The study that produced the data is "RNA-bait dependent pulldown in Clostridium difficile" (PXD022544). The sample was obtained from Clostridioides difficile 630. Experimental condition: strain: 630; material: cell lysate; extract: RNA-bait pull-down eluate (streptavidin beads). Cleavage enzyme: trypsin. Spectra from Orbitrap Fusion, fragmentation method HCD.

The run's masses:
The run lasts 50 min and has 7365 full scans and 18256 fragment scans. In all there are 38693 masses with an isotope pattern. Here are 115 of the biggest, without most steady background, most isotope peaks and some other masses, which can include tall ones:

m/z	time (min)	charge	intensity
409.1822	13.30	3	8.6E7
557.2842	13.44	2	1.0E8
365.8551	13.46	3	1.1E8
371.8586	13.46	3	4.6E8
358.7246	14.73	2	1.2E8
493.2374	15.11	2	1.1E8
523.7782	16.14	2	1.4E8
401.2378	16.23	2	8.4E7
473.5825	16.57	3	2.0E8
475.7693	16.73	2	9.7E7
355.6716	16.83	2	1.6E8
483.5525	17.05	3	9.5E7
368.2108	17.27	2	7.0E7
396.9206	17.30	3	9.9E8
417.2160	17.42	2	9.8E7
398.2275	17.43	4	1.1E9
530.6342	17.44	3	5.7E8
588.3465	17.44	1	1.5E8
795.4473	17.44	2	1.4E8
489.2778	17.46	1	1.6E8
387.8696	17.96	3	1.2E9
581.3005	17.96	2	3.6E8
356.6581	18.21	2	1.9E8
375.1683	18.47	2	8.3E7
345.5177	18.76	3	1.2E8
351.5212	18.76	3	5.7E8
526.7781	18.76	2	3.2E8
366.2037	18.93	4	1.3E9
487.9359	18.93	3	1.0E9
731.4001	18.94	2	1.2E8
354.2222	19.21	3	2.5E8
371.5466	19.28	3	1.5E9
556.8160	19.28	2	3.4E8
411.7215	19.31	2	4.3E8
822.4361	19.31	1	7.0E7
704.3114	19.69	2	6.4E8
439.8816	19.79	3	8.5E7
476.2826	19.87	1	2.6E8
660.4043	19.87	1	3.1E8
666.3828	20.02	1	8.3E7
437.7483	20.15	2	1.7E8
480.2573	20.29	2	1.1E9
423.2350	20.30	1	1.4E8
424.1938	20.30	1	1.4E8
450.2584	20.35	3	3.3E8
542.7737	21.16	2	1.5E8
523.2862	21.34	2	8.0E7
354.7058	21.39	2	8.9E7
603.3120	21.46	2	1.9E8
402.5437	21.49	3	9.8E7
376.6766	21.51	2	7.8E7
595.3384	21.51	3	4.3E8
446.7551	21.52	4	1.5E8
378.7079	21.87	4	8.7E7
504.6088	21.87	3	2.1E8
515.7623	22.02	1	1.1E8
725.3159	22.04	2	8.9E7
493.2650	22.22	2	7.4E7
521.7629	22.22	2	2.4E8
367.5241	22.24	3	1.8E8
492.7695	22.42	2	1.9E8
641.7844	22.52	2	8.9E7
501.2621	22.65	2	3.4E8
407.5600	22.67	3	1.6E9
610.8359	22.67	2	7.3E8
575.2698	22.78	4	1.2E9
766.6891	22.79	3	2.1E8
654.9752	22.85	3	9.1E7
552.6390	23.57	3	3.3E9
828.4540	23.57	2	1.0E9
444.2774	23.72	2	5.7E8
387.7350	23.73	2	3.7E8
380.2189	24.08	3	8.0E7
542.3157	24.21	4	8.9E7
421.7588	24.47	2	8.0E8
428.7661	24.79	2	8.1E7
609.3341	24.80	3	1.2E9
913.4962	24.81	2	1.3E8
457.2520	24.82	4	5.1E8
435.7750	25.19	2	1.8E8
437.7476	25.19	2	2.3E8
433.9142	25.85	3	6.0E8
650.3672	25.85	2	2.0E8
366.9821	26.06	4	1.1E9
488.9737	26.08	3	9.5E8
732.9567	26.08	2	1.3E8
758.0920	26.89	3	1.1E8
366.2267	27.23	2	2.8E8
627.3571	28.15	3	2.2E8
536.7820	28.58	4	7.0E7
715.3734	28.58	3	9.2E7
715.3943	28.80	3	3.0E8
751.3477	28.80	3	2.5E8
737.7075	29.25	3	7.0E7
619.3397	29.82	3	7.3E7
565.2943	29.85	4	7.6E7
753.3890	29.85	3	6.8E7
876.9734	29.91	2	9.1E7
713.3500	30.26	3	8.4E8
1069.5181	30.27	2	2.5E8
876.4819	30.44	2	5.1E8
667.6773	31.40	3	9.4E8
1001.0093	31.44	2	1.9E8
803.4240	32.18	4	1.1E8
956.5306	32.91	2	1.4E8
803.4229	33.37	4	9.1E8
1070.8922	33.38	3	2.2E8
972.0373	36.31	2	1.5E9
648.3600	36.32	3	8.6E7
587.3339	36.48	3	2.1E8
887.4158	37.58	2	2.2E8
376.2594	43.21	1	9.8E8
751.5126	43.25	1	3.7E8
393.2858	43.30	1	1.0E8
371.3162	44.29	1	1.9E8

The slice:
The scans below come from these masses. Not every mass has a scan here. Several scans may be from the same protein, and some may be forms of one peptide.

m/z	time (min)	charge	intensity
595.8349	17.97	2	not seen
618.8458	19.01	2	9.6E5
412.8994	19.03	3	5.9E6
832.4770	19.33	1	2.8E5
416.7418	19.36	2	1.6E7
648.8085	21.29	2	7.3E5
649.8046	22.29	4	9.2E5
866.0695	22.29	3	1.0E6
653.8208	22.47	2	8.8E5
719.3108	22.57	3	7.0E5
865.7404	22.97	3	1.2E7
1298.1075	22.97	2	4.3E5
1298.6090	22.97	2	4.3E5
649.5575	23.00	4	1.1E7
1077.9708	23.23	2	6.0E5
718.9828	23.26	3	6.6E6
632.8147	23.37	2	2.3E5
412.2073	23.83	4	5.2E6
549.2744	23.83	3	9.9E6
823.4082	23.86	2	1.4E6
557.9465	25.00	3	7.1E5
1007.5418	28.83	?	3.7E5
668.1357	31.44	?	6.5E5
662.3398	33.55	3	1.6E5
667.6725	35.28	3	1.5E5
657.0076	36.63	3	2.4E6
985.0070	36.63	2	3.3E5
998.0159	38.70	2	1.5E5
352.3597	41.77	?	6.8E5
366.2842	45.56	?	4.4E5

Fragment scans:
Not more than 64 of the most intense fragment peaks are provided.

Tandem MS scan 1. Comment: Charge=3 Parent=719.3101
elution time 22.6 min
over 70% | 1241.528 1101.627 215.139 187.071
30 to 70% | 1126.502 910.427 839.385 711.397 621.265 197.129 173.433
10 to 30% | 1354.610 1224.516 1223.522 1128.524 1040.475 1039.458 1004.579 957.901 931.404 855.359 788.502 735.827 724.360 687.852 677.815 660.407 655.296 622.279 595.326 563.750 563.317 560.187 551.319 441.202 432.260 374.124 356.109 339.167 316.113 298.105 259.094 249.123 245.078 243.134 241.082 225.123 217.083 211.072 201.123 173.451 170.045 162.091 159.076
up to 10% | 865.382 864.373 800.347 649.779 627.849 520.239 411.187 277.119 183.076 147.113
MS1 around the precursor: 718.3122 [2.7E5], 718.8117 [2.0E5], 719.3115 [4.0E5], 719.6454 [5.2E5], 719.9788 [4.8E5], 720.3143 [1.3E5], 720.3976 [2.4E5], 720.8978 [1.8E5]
Shortlist:
1. ELGEEEDIN[Deamidated]SEADEYREK (prob. 99%)
Ion assignments: y1 = 147.113 | int. GE-28 = 159.076 | int. GE = 187.071 | a2 = 215.139 | int. SE = 217.083 | b2-18 = 225.123 | int. EE-18 = 241.082 | b2 = 243.134 | int. ED = 245.078 | int. EE = 259.094 | int. GEE-18 = 298.105 | int. GEE = 316.113 | b4-18 = 411.187 | y3 = 432.260 | y8^2 = 520.239 | y9^2 = 563.750 | y4 = 595.326 | y10^2 = 621.265 | y11^2 = 677.815 | y5 = 724.360 | y6 = 839.385 | y14-18^2 = 855.359 | y14^2 = 864.373 | y7 = 910.427 | y8 = 1039.458 | y9 = 1126.502 | y10-18 = 1223.522 | y10-17 = 1224.516 | y10 = 1241.528 | y11 = 1354.610

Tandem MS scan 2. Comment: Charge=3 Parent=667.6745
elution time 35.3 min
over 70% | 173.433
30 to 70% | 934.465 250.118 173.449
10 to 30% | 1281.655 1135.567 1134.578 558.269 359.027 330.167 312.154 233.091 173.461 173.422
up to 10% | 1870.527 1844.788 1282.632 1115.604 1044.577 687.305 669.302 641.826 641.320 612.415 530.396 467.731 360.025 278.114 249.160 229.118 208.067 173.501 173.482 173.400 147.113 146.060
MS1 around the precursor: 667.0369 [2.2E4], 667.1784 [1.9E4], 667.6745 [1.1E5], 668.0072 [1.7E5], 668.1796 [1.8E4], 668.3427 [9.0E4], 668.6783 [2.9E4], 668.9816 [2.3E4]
Shortlist:
1. NYLDTIFSLPW[Dioxidation]NKETK (prob. 35%)
2. something else (prob. 65%)
Ion assignments: y1 = 147.113 | a2 = 250.118 | b2 = 278.114 | int. LDT-18 = 312.154 | int. LDT = 330.167 | y7^2 = 467.731 | int. PW[Dioxidation]NK = 558.269 | y10^2 = 641.320 | y10^2 M+1 = 641.826 | y7 = 934.465 | y9 = 1134.578 | y10 = 1281.655

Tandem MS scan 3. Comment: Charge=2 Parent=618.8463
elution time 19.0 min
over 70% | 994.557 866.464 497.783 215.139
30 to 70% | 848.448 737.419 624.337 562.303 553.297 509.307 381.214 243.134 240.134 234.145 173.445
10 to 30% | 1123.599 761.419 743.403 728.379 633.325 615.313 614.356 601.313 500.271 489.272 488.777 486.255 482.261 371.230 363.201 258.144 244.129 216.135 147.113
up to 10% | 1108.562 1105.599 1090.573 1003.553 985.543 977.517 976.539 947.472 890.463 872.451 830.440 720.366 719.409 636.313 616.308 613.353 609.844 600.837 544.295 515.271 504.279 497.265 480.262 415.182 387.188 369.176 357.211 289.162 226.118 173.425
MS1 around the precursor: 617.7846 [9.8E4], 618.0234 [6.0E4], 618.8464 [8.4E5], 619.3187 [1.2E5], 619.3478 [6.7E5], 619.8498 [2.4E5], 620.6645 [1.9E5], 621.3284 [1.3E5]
Shortlist:
1. IEKEIDKFSK (prob. 99%)
Ion assignments: y1 = 147.113 | a2 = 215.139 | y2-18 = 216.135 | y2 = 234.145 | int. EK-18 = 240.134 | b2 = 243.134 | int. DK = 244.129 | int. EK = 258.144 | int. IDK = 357.211 | y3-18 = 363.201 | int. EKE-18 = 369.176 | b3 = 371.230 | y3 = 381.214 | int. EKE = 387.188 | b4-18 = 482.261 | int. KEID = 486.255 | y8-18^2 = 488.777 | y8-17^2 = 489.272 | y8^2 = 497.783 | b4 = 500.271 | int. IDKF = 504.279 | y4 = 509.307 | y9-18^2 = 553.297 | y9^2 = 562.303 | precursor-18^2 = 609.844 | b5 = 613.353 | y5 = 624.337 | y6-18 = 719.409 | b6 = 728.379 | y6 = 737.419 | y7-18 = 848.448 | y7 = 866.464 | y8-18 = 976.539 | b8-18 = 985.543 | y8 = 994.557 | b8 = 1003.553 | b9 = 1090.573 | y9-18 = 1105.599 | y9 = 1123.599

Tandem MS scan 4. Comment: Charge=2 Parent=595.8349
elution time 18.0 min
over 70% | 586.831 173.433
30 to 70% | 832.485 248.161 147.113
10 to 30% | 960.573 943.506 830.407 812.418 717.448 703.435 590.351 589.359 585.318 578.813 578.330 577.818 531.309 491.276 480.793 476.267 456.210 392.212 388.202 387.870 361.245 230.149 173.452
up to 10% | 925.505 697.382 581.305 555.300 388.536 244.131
Shortlist:
1. ETKDKLDITK (prob. 99%)
Ion assignments: y1 = 147.113 | y2-18 = 230.149 | int. KD = 244.131 | y2 = 248.161 | y3 = 361.245 | b4-18 = 456.210 | y4 = 476.267 | y8^2 = 480.793 | y9^2 = 531.309 | precursor-18^2 = 586.831 | y5 = 589.359 | b6-18 = 697.382 | y6 = 717.448 | b7-18 = 812.418 | y7 = 832.485 | b8-18 = 925.505 | b8 = 943.506 | y8 = 960.573

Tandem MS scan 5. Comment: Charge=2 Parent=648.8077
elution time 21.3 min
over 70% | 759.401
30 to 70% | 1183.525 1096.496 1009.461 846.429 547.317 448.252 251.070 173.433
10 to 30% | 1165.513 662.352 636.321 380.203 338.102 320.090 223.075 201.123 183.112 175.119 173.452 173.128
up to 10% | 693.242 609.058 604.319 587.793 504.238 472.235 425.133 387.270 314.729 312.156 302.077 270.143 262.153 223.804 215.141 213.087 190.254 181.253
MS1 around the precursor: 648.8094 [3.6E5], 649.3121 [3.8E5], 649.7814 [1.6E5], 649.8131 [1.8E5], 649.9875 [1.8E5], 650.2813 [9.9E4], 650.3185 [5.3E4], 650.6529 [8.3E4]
Shortlist:
1. ISSM[Dioxidation]SPDVSVSR (prob. 90%)
Ion assignments: a2 = 173.128 | y1 = 175.119 | b2-18 = 183.112 | b2 = 201.123 | int. PD = 213.087 | int. SM[Dioxidation]-28 = 223.075 | int. SM[Dioxidation] = 251.070 | y2 = 262.153 | b3-18 = 270.143 | int. PDV = 312.156 | int. SSM[Dioxidation]-18 = 320.090 | int. SSM[Dioxidation] = 338.102 | y7^2 = 380.203 | int. SSM[Dioxidation]S = 425.133 | y4 = 448.252 | y5 = 547.317 | y6 = 662.352 | y7 = 759.401 | y8 = 846.429 | y9 = 1009.461 | y10 = 1096.496 | y11-18 = 1165.513 | y11 = 1183.525

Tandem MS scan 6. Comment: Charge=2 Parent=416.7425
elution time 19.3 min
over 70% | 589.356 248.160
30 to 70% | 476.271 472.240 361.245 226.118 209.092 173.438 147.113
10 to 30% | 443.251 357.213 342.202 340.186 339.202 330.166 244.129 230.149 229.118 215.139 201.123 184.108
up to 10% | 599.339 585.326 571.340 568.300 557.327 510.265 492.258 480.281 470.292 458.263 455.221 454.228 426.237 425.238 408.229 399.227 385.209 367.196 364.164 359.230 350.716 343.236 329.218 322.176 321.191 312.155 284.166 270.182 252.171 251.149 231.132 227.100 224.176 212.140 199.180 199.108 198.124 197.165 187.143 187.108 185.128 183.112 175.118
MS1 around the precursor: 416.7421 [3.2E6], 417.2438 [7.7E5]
Compared with scan 4, this peptide measures about 358.18 Da lighter. Shared peaks include scan 4's y1, y2, y3, y4 and y5. Shifted by that mass: scan 4's b8 to 585.326 (b5 here).
Shortlist:
1. DKLDITK (prob. 99%)
Ion assignments: y1 = 147.113 | int. IT-28 = 187.143 | int. LD-28 = 201.123 | int. IT = 215.139 | b2-18 = 226.118 | b2-17 = 227.100 | int. LD = 229.118 | y2-18 = 230.149 | y2-17 = 231.132 | b2 = 244.129 | y2 = 248.160 | int. DIT-18 = 312.155 | a3 = 329.218 | int. DIT = 330.166 | b3-18 = 339.202 | b3-17 = 340.186 | int. LDI = 342.202 | y3-18 = 343.236 | y6-17^2 = 350.716 | b3 = 357.213 | y6^2 = 359.230 | y3 = 361.245 | precursor-17^2 = 408.229 | int. LDIT = 443.251 | b4-18 = 454.228 | y4-18 = 458.263 | b4 = 472.240 | y4 = 476.271 | a5 = 557.327 | b5-17 = 568.300 | y5-18 = 571.340 | b5 = 585.326 | y5 = 589.356

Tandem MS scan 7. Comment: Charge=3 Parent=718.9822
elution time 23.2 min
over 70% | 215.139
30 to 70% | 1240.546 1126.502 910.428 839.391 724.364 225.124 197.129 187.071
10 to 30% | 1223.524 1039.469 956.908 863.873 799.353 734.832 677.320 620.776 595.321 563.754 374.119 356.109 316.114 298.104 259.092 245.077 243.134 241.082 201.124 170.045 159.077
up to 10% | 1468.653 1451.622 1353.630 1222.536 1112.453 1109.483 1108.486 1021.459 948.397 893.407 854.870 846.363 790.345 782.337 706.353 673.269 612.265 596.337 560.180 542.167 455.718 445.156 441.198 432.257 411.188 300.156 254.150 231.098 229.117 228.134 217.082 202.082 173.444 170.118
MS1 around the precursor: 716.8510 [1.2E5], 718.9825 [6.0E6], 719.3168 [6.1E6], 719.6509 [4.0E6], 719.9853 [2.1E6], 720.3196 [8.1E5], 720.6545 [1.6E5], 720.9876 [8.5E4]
Against scan 1, the neutral mass is about 0.98 Da lighter. The peaks in common include scan 1's y3, y4, y5, y6, y7, y8, y9 and y9^2. Shifted by that mass, divided by the ion's charge: scan 1's y10 to 1240.546, y10^2 to 620.776, y11 to 1353.630, y11^2 to 677.320, y14^2 to 863.873.
Shortlist:
1. ELGEEEDINSEADEYREK (prob. 99%)
Ion assignments: int. GE-28 = 159.077 | int. GE = 187.071 | int. DI-28 = 201.124 | int. NS = 202.082 | a2 = 215.139 | int. SE = 217.082 | b2-18 = 225.124 | int. IN = 228.134 | int. DI = 229.117 | int. EE-28 = 231.098 | int. EE-18 = 241.082 | b2 = 243.134 | int. ED = 245.077 | int. EE = 259.092 | int. GEE-18 = 298.104 | b3 = 300.156 | int. GEE = 316.114 | int. EED-18 = 356.109 | int. EED = 374.119 | b4-18 = 411.188 | y3 = 432.257 | int. GEEE = 445.156 | y7^2 = 455.718 | y9^2 = 563.754 | y4 = 595.321 | y10-17^2 = 612.265 | y10^2 = 620.776 | y11^2 = 677.320 | y5-18 = 706.353 | y5 = 724.364 | y12^2 = 734.832 | y13-18^2 = 790.345 | y13^2 = 799.353 | y6 = 839.391 | y14-18^2 = 854.870 | y14^2 = 863.873 | y7-17 = 893.407 | y7 = 910.428 | y16-17^2 = 948.397 | y16^2 = 956.908 | y8-18 = 1021.459 | y8 = 1039.469 | y9-18 = 1108.486 | y9-17 = 1109.483 | y9 = 1126.502 | y10-18 = 1222.536 | y10-17 = 1223.524 | y10 = 1240.546 | y11 = 1353.630 | y12-17 = 1451.622 | y12 = 1468.653

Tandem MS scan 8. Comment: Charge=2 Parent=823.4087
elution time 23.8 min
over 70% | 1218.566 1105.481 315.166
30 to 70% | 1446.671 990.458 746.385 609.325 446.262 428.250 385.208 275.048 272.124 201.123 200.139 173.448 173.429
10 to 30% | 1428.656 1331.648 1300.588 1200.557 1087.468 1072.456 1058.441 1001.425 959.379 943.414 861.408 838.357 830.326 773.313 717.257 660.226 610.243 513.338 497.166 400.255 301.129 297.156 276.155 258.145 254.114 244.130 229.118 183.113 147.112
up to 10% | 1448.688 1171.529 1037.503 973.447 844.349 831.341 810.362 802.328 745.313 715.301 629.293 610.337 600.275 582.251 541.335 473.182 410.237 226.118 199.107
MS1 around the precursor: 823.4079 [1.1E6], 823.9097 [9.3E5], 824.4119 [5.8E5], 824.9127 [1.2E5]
Shortlist:
1. AKDILDEDHYGLEK (prob. 99%)
Ion assignments: y1 = 147.112 | b2-17 = 183.113 | b2 = 200.139 | int. DI-28 = 201.123 | int. DI = 229.118 | int. KD = 244.130 | y2-18 = 258.145 | y2 = 276.155 | b3-18 = 297.156 | int. HY = 301.129 | b3 = 315.166 | a4 = 400.255 | b4-18 = 410.237 | b4 = 428.250 | y4 = 446.262 | int. DHYG = 473.182 | int. DEDH = 497.166 | a5 = 513.338 | b5 = 541.335 | y5 = 609.325 | b11^2 = 629.293 | y6 = 746.385 | y7 = 861.408 | y8 = 990.458 | b9 = 1037.503 | y9-18 = 1087.468 | y9 = 1105.481 | b10 = 1200.557 | y10 = 1218.566 | y11 = 1331.648 | y12-18 = 1428.656 | y12 = 1446.671

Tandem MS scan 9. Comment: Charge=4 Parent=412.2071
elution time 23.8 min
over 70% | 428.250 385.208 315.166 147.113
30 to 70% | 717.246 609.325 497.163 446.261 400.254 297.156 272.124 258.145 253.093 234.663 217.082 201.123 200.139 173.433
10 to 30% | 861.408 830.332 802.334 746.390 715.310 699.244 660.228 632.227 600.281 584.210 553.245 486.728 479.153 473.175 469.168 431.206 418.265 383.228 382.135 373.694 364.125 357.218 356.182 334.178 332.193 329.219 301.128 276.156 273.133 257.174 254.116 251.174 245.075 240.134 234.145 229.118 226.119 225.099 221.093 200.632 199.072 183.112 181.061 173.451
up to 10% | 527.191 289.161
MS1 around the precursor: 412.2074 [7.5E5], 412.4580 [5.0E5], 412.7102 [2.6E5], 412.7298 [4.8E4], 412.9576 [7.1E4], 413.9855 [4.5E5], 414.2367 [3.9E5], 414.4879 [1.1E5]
Same neutral mass as scan 8, in a different charge state and at about the same time. Shared peaks include that scan's b3, b4, y1, y2, y4, y5, y6 and y7.
Shortlist:
1. AKDILDEDHYGLEK (prob. 99%)
Ion assignments: y1 = 147.113 | b2-17 = 183.112 | b2 = 200.139 | y2-18 = 258.145 | y2 = 276.156 | b3-18 = 297.156 | b3 = 315.166 | int. YGL = 334.178 | int. EDH-18 = 364.125 | y6^2 = 373.694 | int. EDH = 382.135 | a4 = 400.254 | b4 = 428.250 | y7^2 = 431.206 | y4 = 446.261 | int. DHYG = 473.175 | y8-18^2 = 486.728 | int. DEDH = 497.163 | y9^2 = 553.245 | y5 = 609.325 | y6 = 746.390 | y7 = 861.408

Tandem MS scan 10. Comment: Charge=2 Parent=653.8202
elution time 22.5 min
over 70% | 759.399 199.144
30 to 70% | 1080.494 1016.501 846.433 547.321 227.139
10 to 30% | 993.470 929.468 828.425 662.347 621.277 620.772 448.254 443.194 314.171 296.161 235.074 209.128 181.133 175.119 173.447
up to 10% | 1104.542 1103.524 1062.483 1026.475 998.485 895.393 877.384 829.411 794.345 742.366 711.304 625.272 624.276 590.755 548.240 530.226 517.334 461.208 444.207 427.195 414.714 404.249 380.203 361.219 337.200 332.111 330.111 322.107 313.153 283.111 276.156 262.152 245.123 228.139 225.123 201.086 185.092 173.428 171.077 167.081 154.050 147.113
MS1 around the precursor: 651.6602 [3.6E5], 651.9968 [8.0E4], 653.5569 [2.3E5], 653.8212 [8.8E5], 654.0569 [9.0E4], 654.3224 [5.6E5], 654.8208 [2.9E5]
Relative to scan 5, the neutral mass is about 10.03 Da heavier. The peaks in common include scan 5's y1, y2, y4, y5, y6, y7, y7^2 and y8.
Shortlist:
1. [Delta:H(2)C(2)]-ISSM[Oxidation]SPDVSVSR (prob. 85%)
2. something else (prob. 15%)
Ion assignments: int. SP-18 = 167.081 | y1 = 175.119 | int. SP = 185.092 | a2 = 199.144 | b2-18 = 209.128 | b2 = 227.139 | int. SM[Oxidation] = 235.074 | y2-17 = 245.123 | y2 = 262.152 | b3-18 = 296.161 | b3 = 314.171 | int. SSM[Oxidation] = 322.107 | y3 = 361.219 | y7^2 = 380.203 | y8-18^2 = 414.714 | b4-18 = 443.194 | y4 = 448.254 | b4 = 461.208 | b5-18 = 530.226 | y5 = 547.321 | b5 = 548.240 | y6 = 662.347 | y7 = 759.399 | y8-18 = 828.425 | y8-17 = 829.411 | y8 = 846.433 | y9-64 = 929.468 | y9 = 993.470 | y10-64 = 1016.501 | y10-18 = 1062.483 | y10 = 1080.494

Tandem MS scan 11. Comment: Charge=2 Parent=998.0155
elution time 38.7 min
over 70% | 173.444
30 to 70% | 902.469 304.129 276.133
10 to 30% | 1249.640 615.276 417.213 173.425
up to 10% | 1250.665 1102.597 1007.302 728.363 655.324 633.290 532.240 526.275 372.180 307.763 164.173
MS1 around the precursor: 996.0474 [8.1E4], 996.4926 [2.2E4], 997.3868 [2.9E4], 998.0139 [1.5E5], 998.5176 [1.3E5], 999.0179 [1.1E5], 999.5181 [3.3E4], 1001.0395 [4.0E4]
Shortlist:
1. [Delta:H(2)C(2)]-NYLDTIFSLPWNKETK (prob. 40%)
2. something else (prob. 60%)
Ion assignments: a2 = 276.133 | b2 = 304.129 | b3 = 417.213 | int. PWNK = 526.275 | b4 = 532.240 | b5-18 = 615.276 | b5 = 633.290 | int. PWNKE = 655.324 | b6-18 = 728.363 | y7 = 902.469 | y9 = 1102.597 | y10 = 1249.640

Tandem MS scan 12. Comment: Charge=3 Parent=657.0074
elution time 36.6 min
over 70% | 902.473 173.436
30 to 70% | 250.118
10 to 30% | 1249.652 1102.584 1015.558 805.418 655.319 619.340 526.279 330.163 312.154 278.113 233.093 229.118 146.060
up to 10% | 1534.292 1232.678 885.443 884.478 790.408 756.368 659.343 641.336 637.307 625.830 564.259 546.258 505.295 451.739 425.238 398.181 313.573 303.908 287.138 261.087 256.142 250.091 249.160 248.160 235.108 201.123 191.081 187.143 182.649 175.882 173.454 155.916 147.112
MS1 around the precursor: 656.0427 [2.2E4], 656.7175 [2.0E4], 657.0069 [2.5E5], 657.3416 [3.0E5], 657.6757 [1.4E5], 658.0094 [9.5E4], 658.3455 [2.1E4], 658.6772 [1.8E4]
Shortlist:
1. NYLDTIFSLPWNKETK (prob. 99%)
Ion assignments: y1 = 147.112 | int. SL = 201.123 | int. LD = 229.118 | int. FS = 235.108 | y2 = 248.160 | a2 = 250.118 | b2-17 = 261.087 | b2 = 278.113 | int. LDT-18 = 312.154 | int. LDT = 330.163 | int. PWN = 398.181 | y7^2 = 451.739 | y4 = 505.295 | int. PWNK = 526.279 | y5 = 619.340 | int. PWNKE = 655.319 | int. PWNKET = 756.368 | y6 = 805.418 | y7-17 = 885.443 | y7 = 902.473 | y8 = 1015.558 | y9 = 1102.584 | y10 = 1249.652

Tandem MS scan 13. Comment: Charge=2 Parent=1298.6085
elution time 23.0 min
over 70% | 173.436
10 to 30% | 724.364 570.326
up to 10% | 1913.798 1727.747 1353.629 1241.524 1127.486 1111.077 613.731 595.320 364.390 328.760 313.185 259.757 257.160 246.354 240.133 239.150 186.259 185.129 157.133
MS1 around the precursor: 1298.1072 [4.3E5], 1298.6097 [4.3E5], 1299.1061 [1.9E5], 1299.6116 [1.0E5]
Shortlist:
1. AIQKELGEEEDINSEADEYREK via the M+1 peak (prob. 90%)
Ion assignments: a2 = 157.133 | b2 = 185.129 | b3 = 313.185 | b5 = 570.326 | y4 = 595.320 | y5 = 724.364 | y11 = 1353.629

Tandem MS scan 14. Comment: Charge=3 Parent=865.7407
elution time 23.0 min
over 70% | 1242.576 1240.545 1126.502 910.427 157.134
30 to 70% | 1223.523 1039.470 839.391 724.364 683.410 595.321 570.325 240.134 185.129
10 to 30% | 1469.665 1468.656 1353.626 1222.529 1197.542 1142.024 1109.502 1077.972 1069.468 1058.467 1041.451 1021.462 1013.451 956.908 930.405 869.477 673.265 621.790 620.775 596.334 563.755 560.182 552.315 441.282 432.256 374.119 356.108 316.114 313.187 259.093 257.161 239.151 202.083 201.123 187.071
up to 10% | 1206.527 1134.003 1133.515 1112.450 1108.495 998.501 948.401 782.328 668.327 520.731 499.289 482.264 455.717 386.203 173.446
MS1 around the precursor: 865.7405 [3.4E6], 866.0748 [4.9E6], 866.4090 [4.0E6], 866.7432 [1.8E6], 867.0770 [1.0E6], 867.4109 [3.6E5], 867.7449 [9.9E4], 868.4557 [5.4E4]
Against scan 7, this peptide measures about 440.28 Da heavier. The peaks in common include that scan's y8, y9, y9^2, y10, y10^2, y11, y12 and y16^2. Shifted by that mass: scan 7's b2 to 683.410 (b6 here).
Shortlist:
1. AIQKELGEEEDINSEADEYREK (prob. 99%)
Ion assignments: a2 = 157.134 | b2 = 185.129 | int. GE = 187.071 | int. NS = 202.083 | int. QK = 257.161 | int. EE = 259.093 | b3 = 313.187 | int. GEE = 316.114 | int. EED-18 = 356.108 | int. EED = 374.119 | int. QKE = 386.203 | y3 = 432.256 | b4 = 441.282 | y7^2 = 455.717 | int. IQKE = 499.289 | b5-18 = 552.315 | y9^2 = 563.755 | b5 = 570.325 | y4 = 595.321 | y10^2 = 620.775 | b6 = 683.410 | y5 = 724.364 | y6 = 839.391 | b8 = 869.477 | y7 = 910.427 | y16-17^2 = 948.401 | y16^2 = 956.908 | y17^2 = 1013.451 | y8-18 = 1021.462 | y8 = 1039.470 | y18^2 = 1077.972 | y9-18 = 1108.495 | y9-18 M+1 = 1109.502 | y9 = 1126.502 | y19^2 = 1142.024 | y20-17^2 = 1197.542 | y10-18 = 1222.529 | y10-17 = 1223.523 | y10 = 1240.545 | b11 = 1242.576 | y11 = 1353.626 | y12 = 1468.656 | y12 M+1 = 1469.665

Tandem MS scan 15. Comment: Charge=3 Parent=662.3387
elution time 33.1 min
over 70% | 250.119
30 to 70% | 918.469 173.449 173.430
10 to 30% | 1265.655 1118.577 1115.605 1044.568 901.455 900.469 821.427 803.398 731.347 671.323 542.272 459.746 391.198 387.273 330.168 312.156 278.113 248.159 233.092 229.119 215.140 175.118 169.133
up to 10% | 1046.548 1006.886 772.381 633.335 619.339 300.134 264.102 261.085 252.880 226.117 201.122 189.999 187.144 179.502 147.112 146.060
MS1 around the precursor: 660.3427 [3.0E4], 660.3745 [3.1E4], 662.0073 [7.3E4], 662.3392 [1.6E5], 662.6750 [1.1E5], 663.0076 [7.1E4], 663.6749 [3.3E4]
Against scan 12, the neutral mass is about 15.99 Da heavier. Recurring here: that scan's b2, y1, y2 and y5. Shifted by that mass, divided by the ion's charge: scan 12's y6 to 821.427, y7 to 918.469, y7^2 to 459.746, y9 to 1118.577, y10 to 1265.655.
Shortlist:
1. NYLDTIFSLPW[Oxidation]NKETK (prob. 70%)
2. something else (prob. 30%)
Ion assignments: y1 = 147.112 | int. TI-28 = 187.144 | int. SL = 201.122 | int. TI = 215.140 | int. LD = 229.119 | y2 = 248.159 | a2 = 250.119 | b2-17 = 261.085 | b2 = 278.113 | int. PW[Oxidation] = 300.134 | int. LDT-18 = 312.156 | int. LDT = 330.168 | b3 = 391.198 | y7^2 = 459.746 | int. PW[Oxidation]NK = 542.272 | y5 = 619.339 | y10^2 = 633.335 | y6-18 = 803.398 | y6 = 821.427 | y7-18 = 900.469 | y7-17 = 901.455 | y7 = 918.469 | y9 = 1118.577 | y10 = 1265.655

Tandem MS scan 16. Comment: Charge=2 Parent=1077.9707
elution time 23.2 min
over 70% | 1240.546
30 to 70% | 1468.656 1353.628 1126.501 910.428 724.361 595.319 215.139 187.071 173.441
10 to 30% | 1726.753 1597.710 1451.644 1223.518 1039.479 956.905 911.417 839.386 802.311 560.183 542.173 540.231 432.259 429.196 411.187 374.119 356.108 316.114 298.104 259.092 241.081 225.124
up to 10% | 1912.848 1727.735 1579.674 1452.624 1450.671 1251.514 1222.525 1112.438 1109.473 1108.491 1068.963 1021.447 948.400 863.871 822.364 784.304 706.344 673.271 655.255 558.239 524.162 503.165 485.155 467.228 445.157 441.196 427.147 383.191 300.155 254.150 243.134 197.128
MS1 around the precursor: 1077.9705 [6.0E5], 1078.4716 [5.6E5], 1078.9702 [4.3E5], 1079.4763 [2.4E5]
The same neutral mass as scan 7, in a different charge state and at about the same time. The peaks in common include scan 7's y7, y8, y9, y10, y11, y12, y14^2 and y16^2.
Shortlist:
1. ELGEEEDINSEADEYREK (prob. 99%)
Ion assignments: int. GE = 187.071 | a2 = 215.139 | b2-18 = 225.124 | int. EE-18 = 241.081 | b2 = 243.134 | int. EE = 259.092 | int. GEE-18 = 298.104 | b3 = 300.155 | int. GEE = 316.114 | int. EED-18 = 356.108 | int. EED = 374.119 | b4-18 = 411.187 | b4 = 429.196 | y3 = 432.259 | int. GEEE = 445.157 | int. EEED = 503.165 | b5-18 = 540.231 | b5 = 558.239 | y4 = 595.319 | y5-18 = 706.344 | y5 = 724.361 | b7-18 = 784.304 | b7 = 802.311 | y6-17 = 822.364 | y6 = 839.386 | y14^2 = 863.871 | y7 = 910.428 | y16-17^2 = 948.400 | y16^2 = 956.905 | y8-18 = 1021.447 | y8 = 1039.479 | precursor-18^2 = 1068.963 | y9-18 = 1108.491 | y9-17 = 1109.473 | y9 = 1126.501 | y10-18 = 1222.525 | y10-17 = 1223.518 | y10 = 1240.546 | y11 = 1353.628 | y12-17 = 1451.644 | y12 = 1468.656 | y13-18 = 1579.674 | y13 = 1597.710 | y14 = 1726.753

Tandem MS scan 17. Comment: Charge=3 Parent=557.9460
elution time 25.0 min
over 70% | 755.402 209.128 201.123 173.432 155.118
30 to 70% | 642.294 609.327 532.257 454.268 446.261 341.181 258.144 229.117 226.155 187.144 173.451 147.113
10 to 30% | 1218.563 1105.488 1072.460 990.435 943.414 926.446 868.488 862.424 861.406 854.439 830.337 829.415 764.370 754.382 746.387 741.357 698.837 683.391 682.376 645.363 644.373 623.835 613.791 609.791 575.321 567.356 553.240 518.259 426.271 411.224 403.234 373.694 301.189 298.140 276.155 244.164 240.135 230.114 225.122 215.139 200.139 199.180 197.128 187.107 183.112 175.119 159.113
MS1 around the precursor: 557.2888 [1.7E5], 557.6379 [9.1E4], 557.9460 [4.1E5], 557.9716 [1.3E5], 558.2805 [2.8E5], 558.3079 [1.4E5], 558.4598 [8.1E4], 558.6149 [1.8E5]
Relative to scan 8, this peptide measures about 26.01 Da heavier. Shared peaks include scan 8's y1, y2, y4, y5, y6, y7, y9 and y10. Moved by the same mass, divided by the ion's charge: that scan's b2 to 226.155, b3 to 341.181, b4 to 454.268, b5 to 567.356, b11^2 to 642.294.
Shortlist:
1. [Delta:H(2)C(2)]-AKDILDEDHYGLEK (prob. 80%)
2. something else (prob. 20%)
Ion assignments: y1 = 147.113 | int. DI-28 = 201.123 | b2-17 = 209.128 | b2 = 226.155 | int. DI = 229.117 | y2-18 = 258.144 | y2 = 276.155 | b3 = 341.181 | y6^2 = 373.694 | a4 = 426.271 | y4 = 446.261 | b4 = 454.268 | b9^2 = 532.257 | y9^2 = 553.240 | b5 = 567.356 | y5 = 609.327 | y10^2 = 609.791 | b10^2 = 613.791 | b11^2 = 642.294 | b6 = 682.376 | b12^2 = 698.837 | y6 = 746.387 | y7 = 861.406 | b8 = 926.446 | y8 = 990.435 | y9 = 1105.488 | y10 = 1218.563

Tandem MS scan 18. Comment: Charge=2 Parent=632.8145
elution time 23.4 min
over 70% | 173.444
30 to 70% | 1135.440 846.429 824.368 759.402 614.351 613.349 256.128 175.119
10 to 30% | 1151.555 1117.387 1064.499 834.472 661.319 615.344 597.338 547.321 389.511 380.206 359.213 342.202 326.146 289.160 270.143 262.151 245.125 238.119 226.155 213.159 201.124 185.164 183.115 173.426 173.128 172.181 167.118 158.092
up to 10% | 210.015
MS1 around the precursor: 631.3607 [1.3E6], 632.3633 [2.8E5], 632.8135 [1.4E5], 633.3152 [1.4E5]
Compared with scan 5, this peptide measures about 31.99 Da lighter. The peaks in common include scan 5's b2, y1, y2, y5, y7, y7^2 and y8. Shifted by that mass: scan 5's y10 to 1064.499, y11 to 1151.555.
Shortlist:
1. ISSMSPDVSVSR (prob. 99%)
Ion assignments: y1-17 = 158.092 | a2 = 173.128 | y1 = 175.119 | b2-18 = 183.115 | b2 = 201.124 | y2-17 = 245.125 | y2 = 262.151 | b3-18 = 270.143 | y7^2 = 380.206 | y5 = 547.321 | y7 = 759.402 | y8 = 846.429 | y10 = 1064.499 | y11 = 1151.555

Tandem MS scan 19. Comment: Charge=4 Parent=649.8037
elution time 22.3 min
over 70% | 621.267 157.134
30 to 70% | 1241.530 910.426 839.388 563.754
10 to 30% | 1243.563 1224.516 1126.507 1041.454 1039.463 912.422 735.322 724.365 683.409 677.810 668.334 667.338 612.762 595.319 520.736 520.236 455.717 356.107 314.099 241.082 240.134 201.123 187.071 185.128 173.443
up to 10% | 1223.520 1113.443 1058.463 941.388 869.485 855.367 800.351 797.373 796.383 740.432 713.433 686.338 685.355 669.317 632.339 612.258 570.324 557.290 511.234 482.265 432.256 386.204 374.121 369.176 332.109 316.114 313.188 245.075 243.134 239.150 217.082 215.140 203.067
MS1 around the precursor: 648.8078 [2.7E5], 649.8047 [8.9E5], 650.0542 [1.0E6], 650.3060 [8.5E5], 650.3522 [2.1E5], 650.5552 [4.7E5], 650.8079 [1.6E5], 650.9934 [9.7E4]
Compared with scan 14, the neutral mass is about 0.99 Da heavier. The peaks in common include scan 14's y4, y5, y6, y7, y7^2, y8, y9 and y9^2. Moved by the same mass, divided by the ion's charge: scan 14's y10 to 1241.530, y10^2 to 621.267.
Shortlist:
1. AIQKELGEEEDIN[Deamidated]SEADEYREK (prob. 99%)
Ion assignments: a2 = 157.134 | b2 = 185.128 | int. GE = 187.071 | int. N[Deamidated]S = 203.067 | int. EL-28 = 215.140 | int. SE = 217.082 | int. EL = 243.134 | int. ED = 245.075 | b3 = 313.188 | int. N[Deamidated]SE-18 = 314.099 | int. GEE = 316.114 | int. N[Deamidated]SE = 332.109 | int. EED-18 = 356.107 | int. EED = 374.121 | int. QKE = 386.204 | y3 = 432.256 | y7^2 = 455.717 | y8-18^2 = 511.234 | y8^2 = 520.236 | y8^2 M+1 = 520.736 | y9^2 = 563.754 | b5 = 570.324 | y4 = 595.319 | y10-18^2 = 612.258 | y10-18^2 M+1 = 612.762 | y10^2 = 621.267 | y11^2 = 677.810 | b6 = 683.409 | y5 = 724.365 | y12^2 = 735.322 | b7 = 740.432 | y6 = 839.388 | y14-18^2 = 855.367 | y7 = 910.426 | y8 = 1039.463 | y9 = 1126.507 | y10-18 = 1223.520 | y10 = 1241.530

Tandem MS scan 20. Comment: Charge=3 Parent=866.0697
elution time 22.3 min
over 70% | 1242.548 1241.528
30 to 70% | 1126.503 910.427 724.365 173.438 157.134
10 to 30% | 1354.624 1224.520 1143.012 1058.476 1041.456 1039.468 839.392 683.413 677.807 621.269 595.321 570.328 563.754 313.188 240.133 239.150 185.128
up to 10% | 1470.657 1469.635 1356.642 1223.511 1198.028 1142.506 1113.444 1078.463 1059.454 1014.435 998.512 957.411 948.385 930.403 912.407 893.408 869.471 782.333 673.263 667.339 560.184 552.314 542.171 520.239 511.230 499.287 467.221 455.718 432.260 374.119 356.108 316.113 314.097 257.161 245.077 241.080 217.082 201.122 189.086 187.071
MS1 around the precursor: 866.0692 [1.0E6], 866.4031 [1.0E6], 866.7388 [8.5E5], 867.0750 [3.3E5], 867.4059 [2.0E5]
Same neutral mass as scan 19, at another charge and at about the same time. The peaks in common include scan 19's y7^2, y8, y8^2, y9, y9^2, y10, y10^2 and y11^2.
Shortlist:
1. AIQKELGEEEDIN[Deamidated]SEADEYREK (prob. 99%)
Ion assignments: a2 = 157.134 | b2 = 185.128 | int. GE = 187.071 | int. SE-28 = 189.086 | int. SE = 217.082 | int. ED = 245.077 | int. QK = 257.161 | b3 = 313.188 | int. GEE = 316.113 | int. EED-18 = 356.108 | int. EED = 374.119 | y3 = 432.260 | y7^2 = 455.718 | int. IQKE = 499.287 | y8-18^2 = 511.230 | y8^2 = 520.239 | b5-18 = 552.314 | y9^2 = 563.754 | b5 = 570.328 | y4 = 595.321 | y10^2 = 621.269 | y11^2 = 677.807 | b6 = 683.413 | y5 = 724.365 | y6 = 839.392 | b8 = 869.471 | y7-17 = 893.408 | y7 = 910.427 | y16-18^2 = 948.385 | y16^2 = 957.411 | b9 = 998.512 | y8 = 1039.468 | y18^2 = 1078.463 | y9 = 1126.503 | y19^2 = 1142.506 | y19^2 M+1 = 1143.012 | y20-17^2 = 1198.028 | y10-18 = 1223.511 | y10-17 = 1224.520 | y10 = 1241.528 | y11 = 1354.624 | y12 = 1469.635

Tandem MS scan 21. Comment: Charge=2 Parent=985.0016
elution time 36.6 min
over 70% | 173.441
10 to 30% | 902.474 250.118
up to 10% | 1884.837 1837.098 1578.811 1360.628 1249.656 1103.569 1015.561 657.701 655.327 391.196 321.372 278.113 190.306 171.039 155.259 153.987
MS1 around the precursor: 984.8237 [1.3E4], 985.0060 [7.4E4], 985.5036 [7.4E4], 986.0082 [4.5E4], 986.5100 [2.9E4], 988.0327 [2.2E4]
The same neutral mass as scan 12, at another charge and at about the same time. Shared peaks include scan 12's b2, y7, y8 and y10.
Shortlist:
1. NYLDTIFSLPWNKETK (prob. 90%)
Ion assignments: a2 = 250.118 | b2 = 278.113 | b3 = 391.196 | y7 = 902.474 | y8 = 1015.561 | y10 = 1249.656 | y13 = 1578.811

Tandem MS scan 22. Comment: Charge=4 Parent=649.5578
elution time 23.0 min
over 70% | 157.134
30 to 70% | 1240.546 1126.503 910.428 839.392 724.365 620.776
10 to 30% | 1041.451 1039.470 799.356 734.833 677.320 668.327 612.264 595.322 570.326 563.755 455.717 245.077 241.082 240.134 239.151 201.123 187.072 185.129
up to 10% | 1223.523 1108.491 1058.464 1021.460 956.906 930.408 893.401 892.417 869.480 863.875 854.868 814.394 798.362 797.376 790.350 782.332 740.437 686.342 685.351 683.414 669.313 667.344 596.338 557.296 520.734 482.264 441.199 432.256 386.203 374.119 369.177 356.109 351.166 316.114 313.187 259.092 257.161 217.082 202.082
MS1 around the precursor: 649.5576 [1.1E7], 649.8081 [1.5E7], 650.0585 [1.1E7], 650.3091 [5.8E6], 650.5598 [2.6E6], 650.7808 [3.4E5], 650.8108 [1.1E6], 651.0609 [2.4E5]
Same neutral mass as scan 14, at another charge and at about the same time. Recurring here: that scan's y7, y7^2, y8, y9, y9^2, y10, y10^2 and y16^2.
Shortlist:
1. AIQKELGEEEDINSEADEYREK (prob. 99%)
Ion assignments: a2 = 157.134 | b2 = 185.129 | int. GE = 187.072 | int. NS = 202.082 | int. SE = 217.082 | int. EE-18 = 241.082 | int. ED = 245.077 | int. QK = 257.161 | int. EE = 259.092 | b3 = 313.187 | int. GEE = 316.114 | int. EED-18 = 356.109 | int. EED = 374.119 | int. QKE = 386.203 | y3 = 432.256 | y7^2 = 455.717 | y9^2 = 563.755 | b5 = 570.326 | y4 = 595.322 | y10-17^2 = 612.264 | y10^2 = 620.776 | y11^2 = 677.320 | b6 = 683.414 | y5 = 724.365 | y12^2 = 734.833 | b7 = 740.437 | y13-18^2 = 790.350 | y13^2 = 799.356 | y6 = 839.392 | y14-18^2 = 854.868 | y14^2 = 863.875 | b8 = 869.480 | y7-18 = 892.417 | y7-17 = 893.401 | y7 = 910.428 | y16^2 = 956.906 | y8-18 = 1021.460 | y8 = 1039.470 | y9-18 = 1108.491 | y9 = 1126.503 | y10-17 = 1223.523 | y10 = 1240.546

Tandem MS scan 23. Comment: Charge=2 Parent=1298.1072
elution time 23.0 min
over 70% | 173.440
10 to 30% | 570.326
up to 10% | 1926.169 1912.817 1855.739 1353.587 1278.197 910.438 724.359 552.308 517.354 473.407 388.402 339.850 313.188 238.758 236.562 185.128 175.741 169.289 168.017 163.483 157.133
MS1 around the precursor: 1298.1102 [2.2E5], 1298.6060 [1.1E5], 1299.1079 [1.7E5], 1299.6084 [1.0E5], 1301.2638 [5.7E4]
The same neutral mass as scan 14, in a different charge state and at about the same time. The peaks in common include scan 14's b2, b3, b5, y5 and y7.
Shortlist:
1. AIQKELGEEEDINSEADEYREK (prob. 90%)
Ion assignments: a2 = 157.133 | b2 = 185.128 | b3 = 313.188 | b5-18 = 552.308 | b5 = 570.326 | y5 = 724.359 | y7 = 910.438 | y16 = 1912.817

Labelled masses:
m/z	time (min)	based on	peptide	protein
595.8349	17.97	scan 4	ETKDKLDITK	lon
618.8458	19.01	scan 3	IEKEIDKFSK	lon
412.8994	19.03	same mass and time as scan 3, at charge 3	IEKEIDKFSK	lon
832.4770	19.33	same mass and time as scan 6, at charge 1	DKLDITK	lon
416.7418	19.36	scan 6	DKLDITK	lon
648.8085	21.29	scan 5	ISSM[Dioxidation]SPDVSVSR	lon
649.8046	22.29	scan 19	AIQKELGEEEDIN[Deamidated]SEADEYREK	lon
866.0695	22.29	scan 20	AIQKELGEEEDIN[Deamidated]SEADEYREK	lon
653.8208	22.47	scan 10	[Delta:H(2)C(2)]-ISSM[Oxidation]SPDVSVSR	lon
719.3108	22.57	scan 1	ELGEEEDIN[Deamidated]SEADEYREK	lon
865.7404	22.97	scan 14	AIQKELGEEEDINSEADEYREK	lon
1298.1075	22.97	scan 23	AIQKELGEEEDINSEADEYREK	lon
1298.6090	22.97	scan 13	AIQKELGEEEDINSEADEYREK via the M+1 peak	lon
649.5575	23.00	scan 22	AIQKELGEEEDINSEADEYREK	lon
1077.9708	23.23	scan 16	ELGEEEDINSEADEYREK	lon
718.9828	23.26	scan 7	ELGEEEDINSEADEYREK	lon
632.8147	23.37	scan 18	ISSMSPDVSVSR	lon
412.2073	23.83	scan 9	AKDILDEDHYGLEK	lon
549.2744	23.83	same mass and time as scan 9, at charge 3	AKDILDEDHYGLEK	lon
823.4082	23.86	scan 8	AKDILDEDHYGLEK	lon
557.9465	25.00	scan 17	[Delta:H(2)C(2)]-AKDILDEDHYGLEK (uncertain)	lon, if the peptide is right
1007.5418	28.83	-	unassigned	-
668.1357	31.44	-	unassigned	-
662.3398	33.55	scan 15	NYLDTIFSLPW[Oxidation]NKETK (uncertain)	lon, if the peptide is right
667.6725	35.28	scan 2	NYLDTIFSLPW[Dioxidation]NKETK (only a guess)	lon, if the peptide is right
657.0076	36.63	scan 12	NYLDTIFSLPWNKETK	lon
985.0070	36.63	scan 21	NYLDTIFSLPWNKETK	lon
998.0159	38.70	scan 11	[Delta:H(2)C(2)]-NYLDTIFSLPWNKETK (only a guess)	lon, if the peptide is right
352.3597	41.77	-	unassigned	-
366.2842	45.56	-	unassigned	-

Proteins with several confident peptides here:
- Scans 1, 3, 4, 5, 6, 7, 8, 9, 10, 12, 13, 14, 16, 18, 19, 20, 21, 22 and 23: 8 peptides of Lon protease (lon, Q180E4). These scans cover residues 242-263 and 277-335 of its 787 residues. Scans 2, 11, 15 and 17 may belong here too.